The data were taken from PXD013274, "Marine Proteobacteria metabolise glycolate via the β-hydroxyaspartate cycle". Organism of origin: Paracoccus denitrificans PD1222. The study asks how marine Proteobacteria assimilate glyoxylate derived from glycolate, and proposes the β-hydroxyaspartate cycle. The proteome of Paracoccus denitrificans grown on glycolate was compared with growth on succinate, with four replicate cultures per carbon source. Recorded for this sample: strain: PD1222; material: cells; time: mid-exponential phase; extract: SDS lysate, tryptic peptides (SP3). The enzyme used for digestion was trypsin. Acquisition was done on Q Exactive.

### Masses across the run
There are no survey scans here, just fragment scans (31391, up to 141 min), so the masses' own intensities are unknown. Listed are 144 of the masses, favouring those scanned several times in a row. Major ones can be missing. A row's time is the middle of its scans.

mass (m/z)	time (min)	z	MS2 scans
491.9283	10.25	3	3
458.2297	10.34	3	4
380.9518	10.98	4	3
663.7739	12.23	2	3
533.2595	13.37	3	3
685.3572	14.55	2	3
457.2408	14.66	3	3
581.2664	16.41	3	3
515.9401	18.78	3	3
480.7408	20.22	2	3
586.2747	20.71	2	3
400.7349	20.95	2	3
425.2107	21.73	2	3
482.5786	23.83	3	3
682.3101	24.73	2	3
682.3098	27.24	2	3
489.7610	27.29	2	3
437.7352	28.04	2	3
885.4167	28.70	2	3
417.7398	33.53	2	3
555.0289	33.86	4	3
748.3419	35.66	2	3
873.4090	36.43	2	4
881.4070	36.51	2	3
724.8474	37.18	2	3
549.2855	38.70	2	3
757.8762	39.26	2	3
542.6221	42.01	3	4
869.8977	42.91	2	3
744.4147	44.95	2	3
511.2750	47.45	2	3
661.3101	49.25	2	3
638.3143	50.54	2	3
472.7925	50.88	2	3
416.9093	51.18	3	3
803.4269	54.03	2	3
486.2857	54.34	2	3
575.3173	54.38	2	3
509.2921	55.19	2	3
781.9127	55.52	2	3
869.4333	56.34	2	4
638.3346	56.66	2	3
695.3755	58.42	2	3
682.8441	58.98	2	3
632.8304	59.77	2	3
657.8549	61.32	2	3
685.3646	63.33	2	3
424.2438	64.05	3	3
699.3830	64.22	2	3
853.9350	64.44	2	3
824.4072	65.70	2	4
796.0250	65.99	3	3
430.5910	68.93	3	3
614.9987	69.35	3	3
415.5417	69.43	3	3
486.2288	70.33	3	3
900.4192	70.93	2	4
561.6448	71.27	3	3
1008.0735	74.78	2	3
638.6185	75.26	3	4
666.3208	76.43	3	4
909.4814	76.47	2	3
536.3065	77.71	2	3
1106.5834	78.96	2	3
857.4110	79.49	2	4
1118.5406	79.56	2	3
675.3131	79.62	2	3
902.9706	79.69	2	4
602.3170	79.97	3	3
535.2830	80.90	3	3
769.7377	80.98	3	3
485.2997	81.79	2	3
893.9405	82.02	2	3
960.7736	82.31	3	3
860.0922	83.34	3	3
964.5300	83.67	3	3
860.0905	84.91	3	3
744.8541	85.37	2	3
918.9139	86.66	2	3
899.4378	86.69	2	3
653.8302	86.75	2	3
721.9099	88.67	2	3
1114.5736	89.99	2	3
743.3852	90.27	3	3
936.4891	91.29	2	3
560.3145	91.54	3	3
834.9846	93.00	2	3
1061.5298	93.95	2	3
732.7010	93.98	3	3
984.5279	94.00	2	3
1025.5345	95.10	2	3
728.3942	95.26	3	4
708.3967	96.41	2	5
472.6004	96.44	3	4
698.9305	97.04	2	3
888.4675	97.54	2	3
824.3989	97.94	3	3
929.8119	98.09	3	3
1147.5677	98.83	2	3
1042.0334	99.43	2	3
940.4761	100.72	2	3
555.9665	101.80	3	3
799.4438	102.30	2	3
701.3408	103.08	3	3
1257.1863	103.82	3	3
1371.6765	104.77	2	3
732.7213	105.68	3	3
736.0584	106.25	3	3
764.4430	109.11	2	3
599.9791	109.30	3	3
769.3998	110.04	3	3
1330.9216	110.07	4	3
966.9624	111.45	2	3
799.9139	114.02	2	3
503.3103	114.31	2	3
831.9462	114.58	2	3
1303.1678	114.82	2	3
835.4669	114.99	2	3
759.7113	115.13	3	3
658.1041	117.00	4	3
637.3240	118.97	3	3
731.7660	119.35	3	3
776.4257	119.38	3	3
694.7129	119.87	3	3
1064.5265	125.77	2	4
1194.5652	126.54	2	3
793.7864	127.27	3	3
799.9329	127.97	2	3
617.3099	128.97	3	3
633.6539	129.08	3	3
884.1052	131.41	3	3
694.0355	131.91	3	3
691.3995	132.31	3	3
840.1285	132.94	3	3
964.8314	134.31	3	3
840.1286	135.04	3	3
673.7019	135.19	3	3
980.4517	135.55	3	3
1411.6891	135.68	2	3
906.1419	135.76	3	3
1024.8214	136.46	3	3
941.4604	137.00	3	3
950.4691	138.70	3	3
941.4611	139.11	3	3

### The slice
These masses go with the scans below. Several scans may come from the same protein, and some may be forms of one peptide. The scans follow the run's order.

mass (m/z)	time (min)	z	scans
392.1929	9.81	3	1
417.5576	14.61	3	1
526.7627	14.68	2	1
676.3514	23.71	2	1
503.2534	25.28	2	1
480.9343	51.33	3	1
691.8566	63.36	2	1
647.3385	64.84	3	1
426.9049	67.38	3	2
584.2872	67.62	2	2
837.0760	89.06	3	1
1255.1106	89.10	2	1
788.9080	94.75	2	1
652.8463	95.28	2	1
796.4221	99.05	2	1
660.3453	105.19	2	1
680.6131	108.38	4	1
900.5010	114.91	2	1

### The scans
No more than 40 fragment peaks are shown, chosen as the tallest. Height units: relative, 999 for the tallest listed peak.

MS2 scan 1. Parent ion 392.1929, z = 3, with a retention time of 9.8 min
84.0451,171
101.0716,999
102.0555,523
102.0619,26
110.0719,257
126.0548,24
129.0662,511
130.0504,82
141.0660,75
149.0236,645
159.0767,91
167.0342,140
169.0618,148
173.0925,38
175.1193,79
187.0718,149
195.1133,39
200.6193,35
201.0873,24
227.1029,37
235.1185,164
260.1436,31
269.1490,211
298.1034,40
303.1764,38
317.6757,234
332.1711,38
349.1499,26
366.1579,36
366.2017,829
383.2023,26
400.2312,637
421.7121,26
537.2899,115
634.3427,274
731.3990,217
Proposed peptide: GAEGEPPHPGAR, probability 0.99
Annotation:
m/z 84.05: immonium E-H2O
m/z 101.07: a2
m/z 102.06: immonium E
m/z 110.07: immonium H
m/z 129.07: b2
m/z 159.08: int EG-CO
m/z 169.06: int EG-H2O
m/z 173.09: int AE-CO
m/z 175.12: y1
m/z 187.07: int EG
m/z 195.11: int PP
m/z 200.62: y4++
m/z 201.09: int AE
m/z 227.10: int EP
m/z 235.12: int PH
m/z 269.15: y5++
m/z 303.18: y3
m/z 317.68: y6++
m/z 332.17: int PPH
m/z 366.20: y7++
m/z 383.20: y4-NH3
m/z 400.23: y4
m/z 537.29: y5
m/z 634.34: y6
m/z 731.40: y7

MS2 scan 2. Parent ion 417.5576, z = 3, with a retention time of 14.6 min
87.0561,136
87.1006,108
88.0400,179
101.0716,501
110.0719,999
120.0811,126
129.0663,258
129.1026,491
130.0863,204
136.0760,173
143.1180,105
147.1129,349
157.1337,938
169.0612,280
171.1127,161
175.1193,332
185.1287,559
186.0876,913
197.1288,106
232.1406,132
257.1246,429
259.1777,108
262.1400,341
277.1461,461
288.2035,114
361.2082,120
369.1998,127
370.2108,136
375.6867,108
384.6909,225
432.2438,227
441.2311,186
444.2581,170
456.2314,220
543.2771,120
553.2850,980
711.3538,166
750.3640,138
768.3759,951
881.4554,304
Proposed peptide: LAGQIGGTPSHGR, probability 0.99
Annotation:
m/z 101.07: immonium Q
m/z 110.07: immonium H
m/z 129.07: int AG
m/z 143.12: int IG-CO
m/z 157.13: a2
m/z 171.11: int IG
m/z 175.12: y1
m/z 185.13: b2
m/z 186.09: int GQ
m/z 232.14: y2
m/z 257.12: int AGQ
m/z 277.15: y5++
m/z 369.20: y3
m/z 370.21: b4
m/z 375.69: y8-H2O++
m/z 384.69: y8++
m/z 441.23: y9++
m/z 456.23: y4
m/z 553.29: y5
m/z 711.35: y7
m/z 750.36: y8-H2O
m/z 768.38: y8
m/z 881.46: y9

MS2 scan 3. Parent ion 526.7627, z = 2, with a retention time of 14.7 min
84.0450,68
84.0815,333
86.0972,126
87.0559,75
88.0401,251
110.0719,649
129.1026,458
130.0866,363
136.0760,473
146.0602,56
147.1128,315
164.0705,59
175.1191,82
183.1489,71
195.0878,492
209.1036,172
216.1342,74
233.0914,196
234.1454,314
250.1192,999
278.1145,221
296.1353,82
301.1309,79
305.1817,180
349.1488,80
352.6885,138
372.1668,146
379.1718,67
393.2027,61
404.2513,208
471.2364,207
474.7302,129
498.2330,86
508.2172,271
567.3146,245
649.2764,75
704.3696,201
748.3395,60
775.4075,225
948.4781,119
Proposed peptide: NYAHYVASK, probability 0.99
Annotation:
m/z 84.08: immonium K-NH3
m/z 87.06: a1
m/z 110.07: immonium H
m/z 129.10: y1-H2O
m/z 130.09: y1-NH3
m/z 136.08: immonium Y
m/z 147.11: y1
m/z 209.10: int AH
m/z 216.13: y2-H2O
m/z 234.15: y2
m/z 250.12: a2
m/z 278.11: b2
m/z 301.13: int HY
m/z 305.18: y3
m/z 349.15: b3
m/z 352.69: y6++
m/z 372.17: int YAH
m/z 404.25: y4
m/z 471.24: int AHYV
m/z 567.31: y5
m/z 649.28: b5
m/z 704.37: y6
m/z 748.34: b6
m/z 775.41: y7

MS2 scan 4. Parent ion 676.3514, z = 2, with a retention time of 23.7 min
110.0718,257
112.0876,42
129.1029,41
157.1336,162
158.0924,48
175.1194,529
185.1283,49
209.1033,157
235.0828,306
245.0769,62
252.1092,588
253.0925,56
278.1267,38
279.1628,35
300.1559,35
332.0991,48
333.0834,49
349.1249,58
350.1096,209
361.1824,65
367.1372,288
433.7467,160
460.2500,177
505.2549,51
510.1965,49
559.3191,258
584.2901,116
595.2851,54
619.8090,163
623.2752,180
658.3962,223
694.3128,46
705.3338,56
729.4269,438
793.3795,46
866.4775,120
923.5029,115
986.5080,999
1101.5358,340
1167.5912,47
Proposed peptide: LADEGHAVVVADR, probability 0.99
Annotation:
m/z 110.07: immonium H
m/z 112.09: immonium R-NH3
m/z 157.13: a2
m/z 158.09: y1-NH3
m/z 175.12: y1
m/z 185.13: b2
m/z 209.10: int HA
m/z 245.08: int DE
m/z 300.16: b3
m/z 361.18: y3
m/z 433.75: y8++
m/z 460.25: y4
m/z 559.32: y5
m/z 584.29: y11++
m/z 595.29: a6
m/z 619.81: y12++
m/z 623.28: b6
m/z 658.40: y6
m/z 694.31: b7
m/z 729.43: y7
m/z 793.38: b8
m/z 866.48: y8
m/z 923.50: y9
m/z 1167.59: y11
Probably co-isolated: NHDPALAEQAMR (2+, m/z 676.82): b2 252.11, b3 367.14, y4 505.25, y6 705.33, y9 986.51, y10 1101.54

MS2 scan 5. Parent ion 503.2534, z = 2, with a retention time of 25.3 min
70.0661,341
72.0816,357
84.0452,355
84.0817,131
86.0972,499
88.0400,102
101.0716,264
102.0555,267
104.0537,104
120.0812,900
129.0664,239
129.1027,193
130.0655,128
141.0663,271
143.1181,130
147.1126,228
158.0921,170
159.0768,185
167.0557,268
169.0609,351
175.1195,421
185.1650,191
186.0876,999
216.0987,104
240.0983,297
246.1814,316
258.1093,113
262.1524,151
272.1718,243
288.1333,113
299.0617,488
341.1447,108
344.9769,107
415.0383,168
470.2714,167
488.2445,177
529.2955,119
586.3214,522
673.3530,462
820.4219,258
Proposed peptide: ANFSGPADVK, probability 0.99
Annotation:
m/z 70.07: immonium P
m/z 72.08: immonium V
m/z 84.08: immonium K-NH3
m/z 88.04: immonium D
m/z 120.08: immonium F
m/z 129.10: y1-H2O
m/z 147.11: y1
m/z 158.09: a2
m/z 169.06: b2-NH3
m/z 186.09: b2
m/z 246.18: y2
m/z 341.14: int GPAD
m/z 529.30: y5
m/z 586.32: y6
m/z 673.35: y7
m/z 820.42: y8

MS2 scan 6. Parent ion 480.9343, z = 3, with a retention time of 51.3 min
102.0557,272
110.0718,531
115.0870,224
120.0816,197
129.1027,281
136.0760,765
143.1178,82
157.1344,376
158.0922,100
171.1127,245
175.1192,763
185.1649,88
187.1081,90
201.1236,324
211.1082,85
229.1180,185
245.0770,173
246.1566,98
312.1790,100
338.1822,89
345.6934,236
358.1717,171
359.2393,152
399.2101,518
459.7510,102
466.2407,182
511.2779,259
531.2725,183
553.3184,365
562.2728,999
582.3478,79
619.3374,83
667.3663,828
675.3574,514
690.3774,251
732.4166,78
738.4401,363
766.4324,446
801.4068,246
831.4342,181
Proposed peptide: RPWAVGVLYSHR, probability 0.99
Annotation:
m/z 110.07: immonium H
m/z 136.08: immonium Y
m/z 143.12: int AV-CO
m/z 158.09: y1-NH3
m/z 171.11: int AV
m/z 175.12: y1
m/z 312.18: y2
m/z 338.18: y5++
m/z 399.21: y3
m/z 511.28: b4
m/z 562.27: y4
m/z 667.37: b6
m/z 675.36: y5
m/z 738.44: a7
m/z 766.43: b7

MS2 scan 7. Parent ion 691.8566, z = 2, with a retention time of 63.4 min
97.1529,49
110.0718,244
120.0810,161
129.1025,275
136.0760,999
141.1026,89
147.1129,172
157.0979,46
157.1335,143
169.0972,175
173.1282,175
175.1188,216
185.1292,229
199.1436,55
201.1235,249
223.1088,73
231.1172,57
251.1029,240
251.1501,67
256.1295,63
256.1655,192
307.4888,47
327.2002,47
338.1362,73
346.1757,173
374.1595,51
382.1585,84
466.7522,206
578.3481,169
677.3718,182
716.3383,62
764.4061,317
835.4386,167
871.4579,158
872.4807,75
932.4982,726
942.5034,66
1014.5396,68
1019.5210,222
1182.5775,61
Proposed peptide: LSYSPASGGGALFR, probability 0.99
Annotation:
m/z 120.08: immonium F
m/z 136.08: immonium Y
m/z 141.10: int PA-CO
m/z 157.13: int AL-CO
m/z 169.10: int PA
m/z 173.13: a2
m/z 175.12: y1
m/z 185.13: int AL
m/z 201.12: b2
m/z 223.11: int SY-CO
m/z 251.10: int SY
m/z 256.13: int SPA
m/z 338.14: int SYS
m/z 346.18: b3-H2O
m/z 466.75: y10++
m/z 677.37: y7
m/z 764.41: y8
m/z 835.44: y9
m/z 932.50: y10
m/z 1019.52: y11
m/z 1182.58: y12

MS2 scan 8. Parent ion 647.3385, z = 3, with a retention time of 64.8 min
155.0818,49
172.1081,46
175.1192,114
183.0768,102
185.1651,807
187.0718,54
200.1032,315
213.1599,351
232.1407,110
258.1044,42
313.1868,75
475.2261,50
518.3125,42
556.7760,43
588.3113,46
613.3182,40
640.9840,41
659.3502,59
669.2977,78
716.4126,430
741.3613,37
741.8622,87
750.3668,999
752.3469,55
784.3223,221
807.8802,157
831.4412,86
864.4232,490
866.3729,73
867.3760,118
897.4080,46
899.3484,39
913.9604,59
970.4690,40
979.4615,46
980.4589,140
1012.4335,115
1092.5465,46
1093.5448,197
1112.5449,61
Proposed peptide: LVIDPNRGEDDPTLVMR, probability 0.99
Annotation:
m/z 175.12: y1
m/z 185.17: a2
m/z 187.07: int GE
m/z 213.16: b2
m/z 518.31: y4
m/z 669.30: int PNRGED
m/z 716.41: y6
m/z 741.36: y13-H2O++
m/z 750.37: y13++
m/z 807.88: y14++
m/z 831.44: y7
m/z 864.42: y15++
m/z 913.96: y16++

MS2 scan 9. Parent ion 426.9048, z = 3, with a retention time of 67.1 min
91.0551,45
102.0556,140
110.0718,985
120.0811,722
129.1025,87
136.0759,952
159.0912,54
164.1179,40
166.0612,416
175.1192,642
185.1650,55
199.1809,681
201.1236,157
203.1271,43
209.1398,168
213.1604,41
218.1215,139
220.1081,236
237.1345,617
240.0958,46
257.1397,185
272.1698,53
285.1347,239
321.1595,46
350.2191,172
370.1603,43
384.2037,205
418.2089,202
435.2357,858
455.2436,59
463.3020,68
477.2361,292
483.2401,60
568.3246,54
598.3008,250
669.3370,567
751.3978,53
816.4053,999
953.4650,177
Proposed peptide: LIVHFAYPYR, probability 0.99
Annotation:
m/z 110.07: immonium H
m/z 120.08: immonium F
m/z 136.08: immonium Y
m/z 175.12: y1
m/z 185.17: int IV-CO
m/z 199.18: a2
m/z 209.14: int VH-CO
m/z 213.16: int IV
m/z 218.12: y3++
m/z 237.13: int VH
m/z 257.14: int HF-CO
m/z 285.13: int HF
m/z 321.16: y2-NH3
m/z 350.22: int IVH
m/z 384.20: int VHF
m/z 418.21: y3-NH3
m/z 435.24: y3
m/z 455.24: int VHFA
m/z 463.30: b4
m/z 477.24: y7++
m/z 598.30: y4
m/z 669.34: y5
m/z 816.41: y6
m/z 953.47: y7

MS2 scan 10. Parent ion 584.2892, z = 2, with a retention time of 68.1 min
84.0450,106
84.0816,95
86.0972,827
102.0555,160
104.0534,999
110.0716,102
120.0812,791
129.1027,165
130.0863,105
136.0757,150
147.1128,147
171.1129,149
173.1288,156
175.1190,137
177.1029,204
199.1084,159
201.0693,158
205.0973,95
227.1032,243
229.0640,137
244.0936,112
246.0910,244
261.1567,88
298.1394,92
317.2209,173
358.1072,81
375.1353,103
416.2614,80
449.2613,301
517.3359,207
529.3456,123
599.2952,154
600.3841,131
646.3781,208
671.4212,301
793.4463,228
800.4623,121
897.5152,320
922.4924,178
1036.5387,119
Proposed peptide: MNEFESLGLK, probability 0.99
Annotation:
m/z 84.05: immonium E-H2O
m/z 84.08: immonium K-NH3
m/z 86.10: immonium L/I
m/z 102.06: immonium E
m/z 104.05: immonium M
m/z 120.08: immonium F
m/z 129.10: y1-H2O
m/z 130.09: y1-NH3
m/z 147.11: y1
m/z 229.06: b2-NH3
m/z 244.09: int NE
m/z 246.09: b2
m/z 317.22: y3
m/z 358.11: b3-NH3
m/z 375.14: b3
m/z 517.34: y5
m/z 646.38: y6
m/z 793.45: y7
m/z 922.49: y8
m/z 1036.54: y9
Probably co-isolated: LGVPEAALVAAR (2+, m/z 583.85): b2 171.11, y1 175.12, y4 416.26, y5 529.35, y6 600.38, y7 671.42, y8 800.46, y9 897.52

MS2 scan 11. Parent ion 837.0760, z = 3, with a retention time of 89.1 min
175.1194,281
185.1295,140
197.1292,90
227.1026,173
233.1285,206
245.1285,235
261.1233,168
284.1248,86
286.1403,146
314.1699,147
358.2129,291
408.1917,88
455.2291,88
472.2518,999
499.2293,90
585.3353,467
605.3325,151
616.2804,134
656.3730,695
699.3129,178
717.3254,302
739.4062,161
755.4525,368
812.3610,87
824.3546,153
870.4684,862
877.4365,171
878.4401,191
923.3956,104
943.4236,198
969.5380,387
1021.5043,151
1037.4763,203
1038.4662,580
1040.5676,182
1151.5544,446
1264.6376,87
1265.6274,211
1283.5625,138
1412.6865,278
Proposed peptide: LAEAC(cam)ATPEPEGGWAVDVAIPAER, probability 0.99
Annotation:
m/z 175.12: y1
m/z 185.13: b2
m/z 227.10: int PE
m/z 284.12: int PEG
m/z 286.14: int AVD
m/z 314.17: b3
m/z 455.23: y4-NH3
m/z 472.25: y4
m/z 585.34: y5
m/z 616.28: b6
m/z 656.37: y6
m/z 699.31: b7-H2O
m/z 717.33: b7
m/z 755.45: y7
m/z 870.47: y8
m/z 943.42: b9
m/z 969.54: y9
m/z 1040.57: y10
m/z 1283.56: b13

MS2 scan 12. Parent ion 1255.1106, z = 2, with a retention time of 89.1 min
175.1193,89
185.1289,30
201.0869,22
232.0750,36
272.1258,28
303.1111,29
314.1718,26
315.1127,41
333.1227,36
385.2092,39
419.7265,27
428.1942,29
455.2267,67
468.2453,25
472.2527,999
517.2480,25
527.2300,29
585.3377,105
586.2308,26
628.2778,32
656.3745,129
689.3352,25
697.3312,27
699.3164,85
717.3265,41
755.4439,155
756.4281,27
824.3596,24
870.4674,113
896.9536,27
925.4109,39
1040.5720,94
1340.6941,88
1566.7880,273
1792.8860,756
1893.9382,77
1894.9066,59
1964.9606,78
Same neutral mass as scan 11, in a different charge state and at about the same time. The peaks in common include scan 11's b7, y1, y4, y5, y6, y7, y8 and y10.
Proposed peptide: LAEAC(cam)ATPEPEGGWAVDVAIPAER, probability 0.99
Annotation:
m/z 175.12: y1
m/z 185.13: b2
m/z 201.09: int AE
m/z 232.08: int AC(cam)
m/z 272.13: int AEA
m/z 303.11: int AC(cam)A
m/z 314.17: b3
m/z 315.11: int C(cam)AT-H2O
m/z 333.12: int C(cam)AT
m/z 385.21: b4
m/z 455.23: y4-NH3
m/z 472.25: y4
m/z 527.23: b5-H2O
m/z 585.34: y5
m/z 656.37: y6
m/z 689.34: a7
m/z 699.32: b7-H2O
m/z 717.33: b7
m/z 755.44: y7
m/z 870.47: y8
m/z 896.95: y17++
m/z 925.41: b9-H2O
m/z 1040.57: y10
m/z 1340.69: y13
m/z 1566.79: y15
m/z 1792.89: y17
m/z 1893.94: y18
m/z 1964.96: y19

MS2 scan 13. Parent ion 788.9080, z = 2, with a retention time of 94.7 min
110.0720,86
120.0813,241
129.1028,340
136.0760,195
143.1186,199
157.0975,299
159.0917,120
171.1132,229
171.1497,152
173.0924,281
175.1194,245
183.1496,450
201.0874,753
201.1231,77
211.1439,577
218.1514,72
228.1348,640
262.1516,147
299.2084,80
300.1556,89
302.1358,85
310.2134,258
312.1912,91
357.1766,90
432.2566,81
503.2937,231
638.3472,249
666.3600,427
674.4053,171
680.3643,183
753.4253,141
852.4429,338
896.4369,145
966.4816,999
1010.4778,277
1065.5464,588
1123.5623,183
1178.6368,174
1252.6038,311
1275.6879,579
Proposed peptide: AETPLVNWYAAVSR, probability 0.99
Annotation:
m/z 136.08: immonium Y
m/z 143.12: int AV-CO
m/z 159.09: immonium W
m/z 171.11: int AV
m/z 173.09: a2
m/z 175.12: y1
m/z 183.15: int PL-CO
m/z 201.09: b2
m/z 211.14: int PL
m/z 262.15: y2
m/z 302.14: b3
m/z 310.21: int PLV
m/z 312.19: int TPL
m/z 432.26: y4
m/z 503.29: y5
m/z 638.35: y11++
m/z 666.36: y6
m/z 680.36: y12-NH3++
m/z 852.44: y7
m/z 966.48: y8
m/z 1065.55: y9
m/z 1178.64: y10
m/z 1275.69: y11

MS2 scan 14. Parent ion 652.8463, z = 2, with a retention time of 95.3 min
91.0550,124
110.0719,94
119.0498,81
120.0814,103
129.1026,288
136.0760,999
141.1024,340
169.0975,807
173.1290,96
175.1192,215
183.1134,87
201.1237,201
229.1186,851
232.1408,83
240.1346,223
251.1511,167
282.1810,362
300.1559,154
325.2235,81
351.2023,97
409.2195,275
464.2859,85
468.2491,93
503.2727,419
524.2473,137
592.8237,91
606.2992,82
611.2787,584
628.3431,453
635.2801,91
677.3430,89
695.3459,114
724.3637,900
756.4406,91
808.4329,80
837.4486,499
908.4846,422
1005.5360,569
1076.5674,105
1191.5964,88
Proposed peptide: LDAPAILSDFSR, probability 0.99
Annotation:
m/z 120.08: immonium F
m/z 141.10: int AP-CO
m/z 169.10: int AP
m/z 175.12: y1
m/z 201.12: a2
m/z 229.12: b2
m/z 240.13: int APA
m/z 282.18: int PAI
m/z 300.16: b3
m/z 409.22: y3
m/z 468.25: b5
m/z 503.27: y9++
m/z 524.25: y4
m/z 611.28: y5
m/z 724.36: y6
m/z 837.45: y7
m/z 908.48: y8
m/z 1005.54: y9
m/z 1076.57: y10
m/z 1191.60: y11

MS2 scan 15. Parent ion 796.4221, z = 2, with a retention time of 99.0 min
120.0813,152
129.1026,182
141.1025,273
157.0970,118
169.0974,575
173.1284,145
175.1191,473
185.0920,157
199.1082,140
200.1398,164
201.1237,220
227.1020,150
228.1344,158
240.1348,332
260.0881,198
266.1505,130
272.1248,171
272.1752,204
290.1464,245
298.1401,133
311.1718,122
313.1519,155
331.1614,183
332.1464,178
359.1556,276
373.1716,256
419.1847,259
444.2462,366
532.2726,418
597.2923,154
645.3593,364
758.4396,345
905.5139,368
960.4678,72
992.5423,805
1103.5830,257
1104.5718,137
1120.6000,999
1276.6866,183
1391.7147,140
Proposed peptide: LSDGVQSFLLLEDR, probability 0.99
Annotation:
m/z 120.08: immonium F
m/z 129.10: int GV-CO
m/z 157.10: int GV
m/z 173.13: a2
m/z 175.12: y1
m/z 200.14: int VQ-CO
m/z 201.12: b2
m/z 228.13: int VQ
m/z 260.09: int SDG
m/z 272.12: int DGV
m/z 290.15: y2
m/z 298.14: b3-H2O
m/z 359.16: int SDGV
m/z 373.17: b4
m/z 419.18: y3
m/z 532.27: y4
m/z 645.36: y5
m/z 758.44: y6
m/z 905.51: y7
m/z 992.54: y8
m/z 1103.58: y9-NH3
m/z 1120.60: y9
m/z 1276.69: y11
m/z 1391.71: y12

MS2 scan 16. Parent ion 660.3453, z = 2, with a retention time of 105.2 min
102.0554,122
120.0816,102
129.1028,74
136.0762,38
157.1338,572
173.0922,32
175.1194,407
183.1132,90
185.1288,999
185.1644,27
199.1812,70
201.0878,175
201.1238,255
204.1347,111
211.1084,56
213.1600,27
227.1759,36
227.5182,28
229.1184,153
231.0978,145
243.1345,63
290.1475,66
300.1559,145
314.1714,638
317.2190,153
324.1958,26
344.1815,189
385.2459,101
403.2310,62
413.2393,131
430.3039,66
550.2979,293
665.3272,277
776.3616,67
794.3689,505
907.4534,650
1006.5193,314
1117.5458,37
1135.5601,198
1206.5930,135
Proposed peptide: LAEVLEDFLDR, probability 0.99
Annotation:
m/z 102.06: immonium E
m/z 120.08: immonium F
m/z 157.13: a2
m/z 173.09: int AE-CO
m/z 175.12: y1
m/z 185.13: b2
m/z 185.16: int VL-CO
m/z 201.09: int AE
m/z 201.12: int EV-CO
m/z 211.11: int EV-H2O
m/z 213.16: int VL
m/z 229.12: int EV
m/z 243.13: int LE
m/z 290.15: y2
m/z 300.16: int AEV
m/z 314.17: b3
m/z 385.25: a4
m/z 403.23: y3
m/z 413.24: b4
m/z 550.30: y4
m/z 665.33: y5
m/z 776.36: y6-H2O
m/z 794.37: y6
m/z 907.45: y7
m/z 1006.52: y8
m/z 1117.55: y9-H2O
m/z 1135.56: y9
m/z 1206.59: y10

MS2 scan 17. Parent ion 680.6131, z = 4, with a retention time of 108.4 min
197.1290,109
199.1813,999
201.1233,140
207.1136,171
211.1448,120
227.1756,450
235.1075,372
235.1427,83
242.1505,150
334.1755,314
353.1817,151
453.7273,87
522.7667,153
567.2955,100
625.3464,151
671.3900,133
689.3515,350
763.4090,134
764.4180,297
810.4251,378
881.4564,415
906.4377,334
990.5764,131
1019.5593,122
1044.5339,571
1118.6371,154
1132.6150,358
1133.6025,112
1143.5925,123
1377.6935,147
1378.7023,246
Proposed peptide: LLAGVAHELNNPISFVYANAHALER, probability 0.90
Annotation:
m/z 199.18: a2
m/z 201.12: int IS
m/z 207.11: int SF-CO
m/z 211.14: int PI
m/z 227.18: b2
m/z 235.11: int SF
m/z 242.15: int LAG
m/z 334.18: int SFV
m/z 522.77: y9++
m/z 625.35: y5
m/z 689.35: y12++
m/z 810.43: y7
m/z 881.46: y8
m/z 1044.53: y9
m/z 1132.62: b11
m/z 1143.59: y10
m/z 1377.69: y12
m/z 1378.70: y12 isotope

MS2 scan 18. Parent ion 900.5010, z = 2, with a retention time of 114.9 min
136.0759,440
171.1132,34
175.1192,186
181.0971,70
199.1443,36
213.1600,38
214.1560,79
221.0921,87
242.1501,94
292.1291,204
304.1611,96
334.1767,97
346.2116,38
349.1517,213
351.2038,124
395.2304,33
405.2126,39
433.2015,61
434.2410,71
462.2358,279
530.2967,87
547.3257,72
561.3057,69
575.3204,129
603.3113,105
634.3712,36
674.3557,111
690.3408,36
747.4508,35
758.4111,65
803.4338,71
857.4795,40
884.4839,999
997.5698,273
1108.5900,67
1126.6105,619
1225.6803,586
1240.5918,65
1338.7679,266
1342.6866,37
Proposed peptide: LGYQLVELPLAGIEER, probability 0.99
Annotation:
m/z 136.08: immonium Y
m/z 171.11: b2
m/z 175.12: y1
m/z 213.16: int LV
m/z 214.16: int QL-CO
m/z 221.09: int GY
m/z 242.15: int QL
m/z 292.13: int YQ
m/z 304.16: y2
m/z 334.18: b3
m/z 349.15: int GYQ
m/z 405.21: int YQL
m/z 433.20: y3
m/z 434.24: a4
m/z 462.24: b4
m/z 547.33: a5
m/z 575.32: b5
m/z 603.31: y5
m/z 803.43: b7
m/z 884.48: y8
m/z 997.57: y9
m/z 1126.61: y10
m/z 1225.68: y11
m/z 1338.77: y12

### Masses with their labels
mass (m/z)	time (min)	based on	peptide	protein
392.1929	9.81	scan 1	GAEGEPPHPGAR	Uncharacterized protein (A1B3I0)
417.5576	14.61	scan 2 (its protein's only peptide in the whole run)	LAGQIGGTPSHGR	Proline iminopeptidase (A1B583) (rests on one peptide)
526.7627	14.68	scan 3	NYAHYVASK	Short-chain dehydrogenase/reductase SDR (A1B7W7)
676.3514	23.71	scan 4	LADEGHAVVVADR	Short-chain dehydrogenase/reductase SDR (A1B7W7)
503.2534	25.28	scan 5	ANFSGPADVK	Type II toxin-antitoxin system HigB family toxin (A1AYN4)
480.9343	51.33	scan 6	RPWAVGVLYSHR	N-formylglutamate amidohydrolase (A1B4C5)
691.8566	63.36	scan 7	LSYSPASGGGALFR	histidine kinase (A1B6N0)
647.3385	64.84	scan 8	LVIDPNRGEDDPTLVMR	N-formylglutamate amidohydrolase (A1B4C5)
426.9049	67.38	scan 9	LIVHFAYPYR	Type II toxin-antitoxin system HigB family toxin (A1AYN4)
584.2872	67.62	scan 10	MNEFESLGLK	Uncharacterized protein (A1B3I0)
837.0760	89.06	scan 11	LAEAC(cam)ATPEPEGGWAVDVAIPAER	Uncharacterized protein (A1B3I0)
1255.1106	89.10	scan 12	LAEAC(cam)ATPEPEGGWAVDVAIPAER	Uncharacterized protein (A1B3I0)
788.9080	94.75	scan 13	AETPLVNWYAAVSR	Type II toxin-antitoxin system HigB family toxin (A1AYN4)
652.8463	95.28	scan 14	LDAPAILSDFSR	N-formylglutamate amidohydrolase (A1B4C5)
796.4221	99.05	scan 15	LSDGVQSFLLLEDR	Uncharacterized protein (A1B3I0)
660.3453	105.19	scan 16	LAEVLEDFLDR	N-formylglutamate amidohydrolase (A1B4C5)
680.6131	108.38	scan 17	LLAGVAHELNNPISFVYANAHALER	histidine kinase (A1B6N0)
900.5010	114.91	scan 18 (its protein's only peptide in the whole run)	LGYQLVELPLAGIEER	NadR/Ttd14 AAA domain-containing protein (A1B6X7) (rests on one peptide)

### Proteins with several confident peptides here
- Scans 1, 10, 11, 12 and 15: 4 peptides of Uncharacterized protein (Pden_1982, A1B3I0). These scans cover residues 1-10 and 36-85 of its 128 residues.
- Scans 3 and 4: 2 peptides of Short-chain dehydrogenase/reductase SDR (Pden_3541, A1B7W7). These scans cover residues 26-38 and 144-152 of its 245 residues.
- Scans 5, 9 and 13: 3 peptides of Type II toxin-antitoxin system HigB family toxin (Pden_0264, A1AYN4). These scans cover residues 19-42 and 68-77 of its 98 residues.
- Scans 6, 8, 14 and 16: 4 peptides of N-formylglutamate amidohydrolase (Pden_2277, A1B4C5). These scans cover residues 65-93, 154-165 and 233-243 of its 246 residues.
- Scans 7 and 17: 2 peptides of histidine kinase (Pden_3093, A1B6N0). These scans cover residues 200-224 and 421-434 of its 444 residues.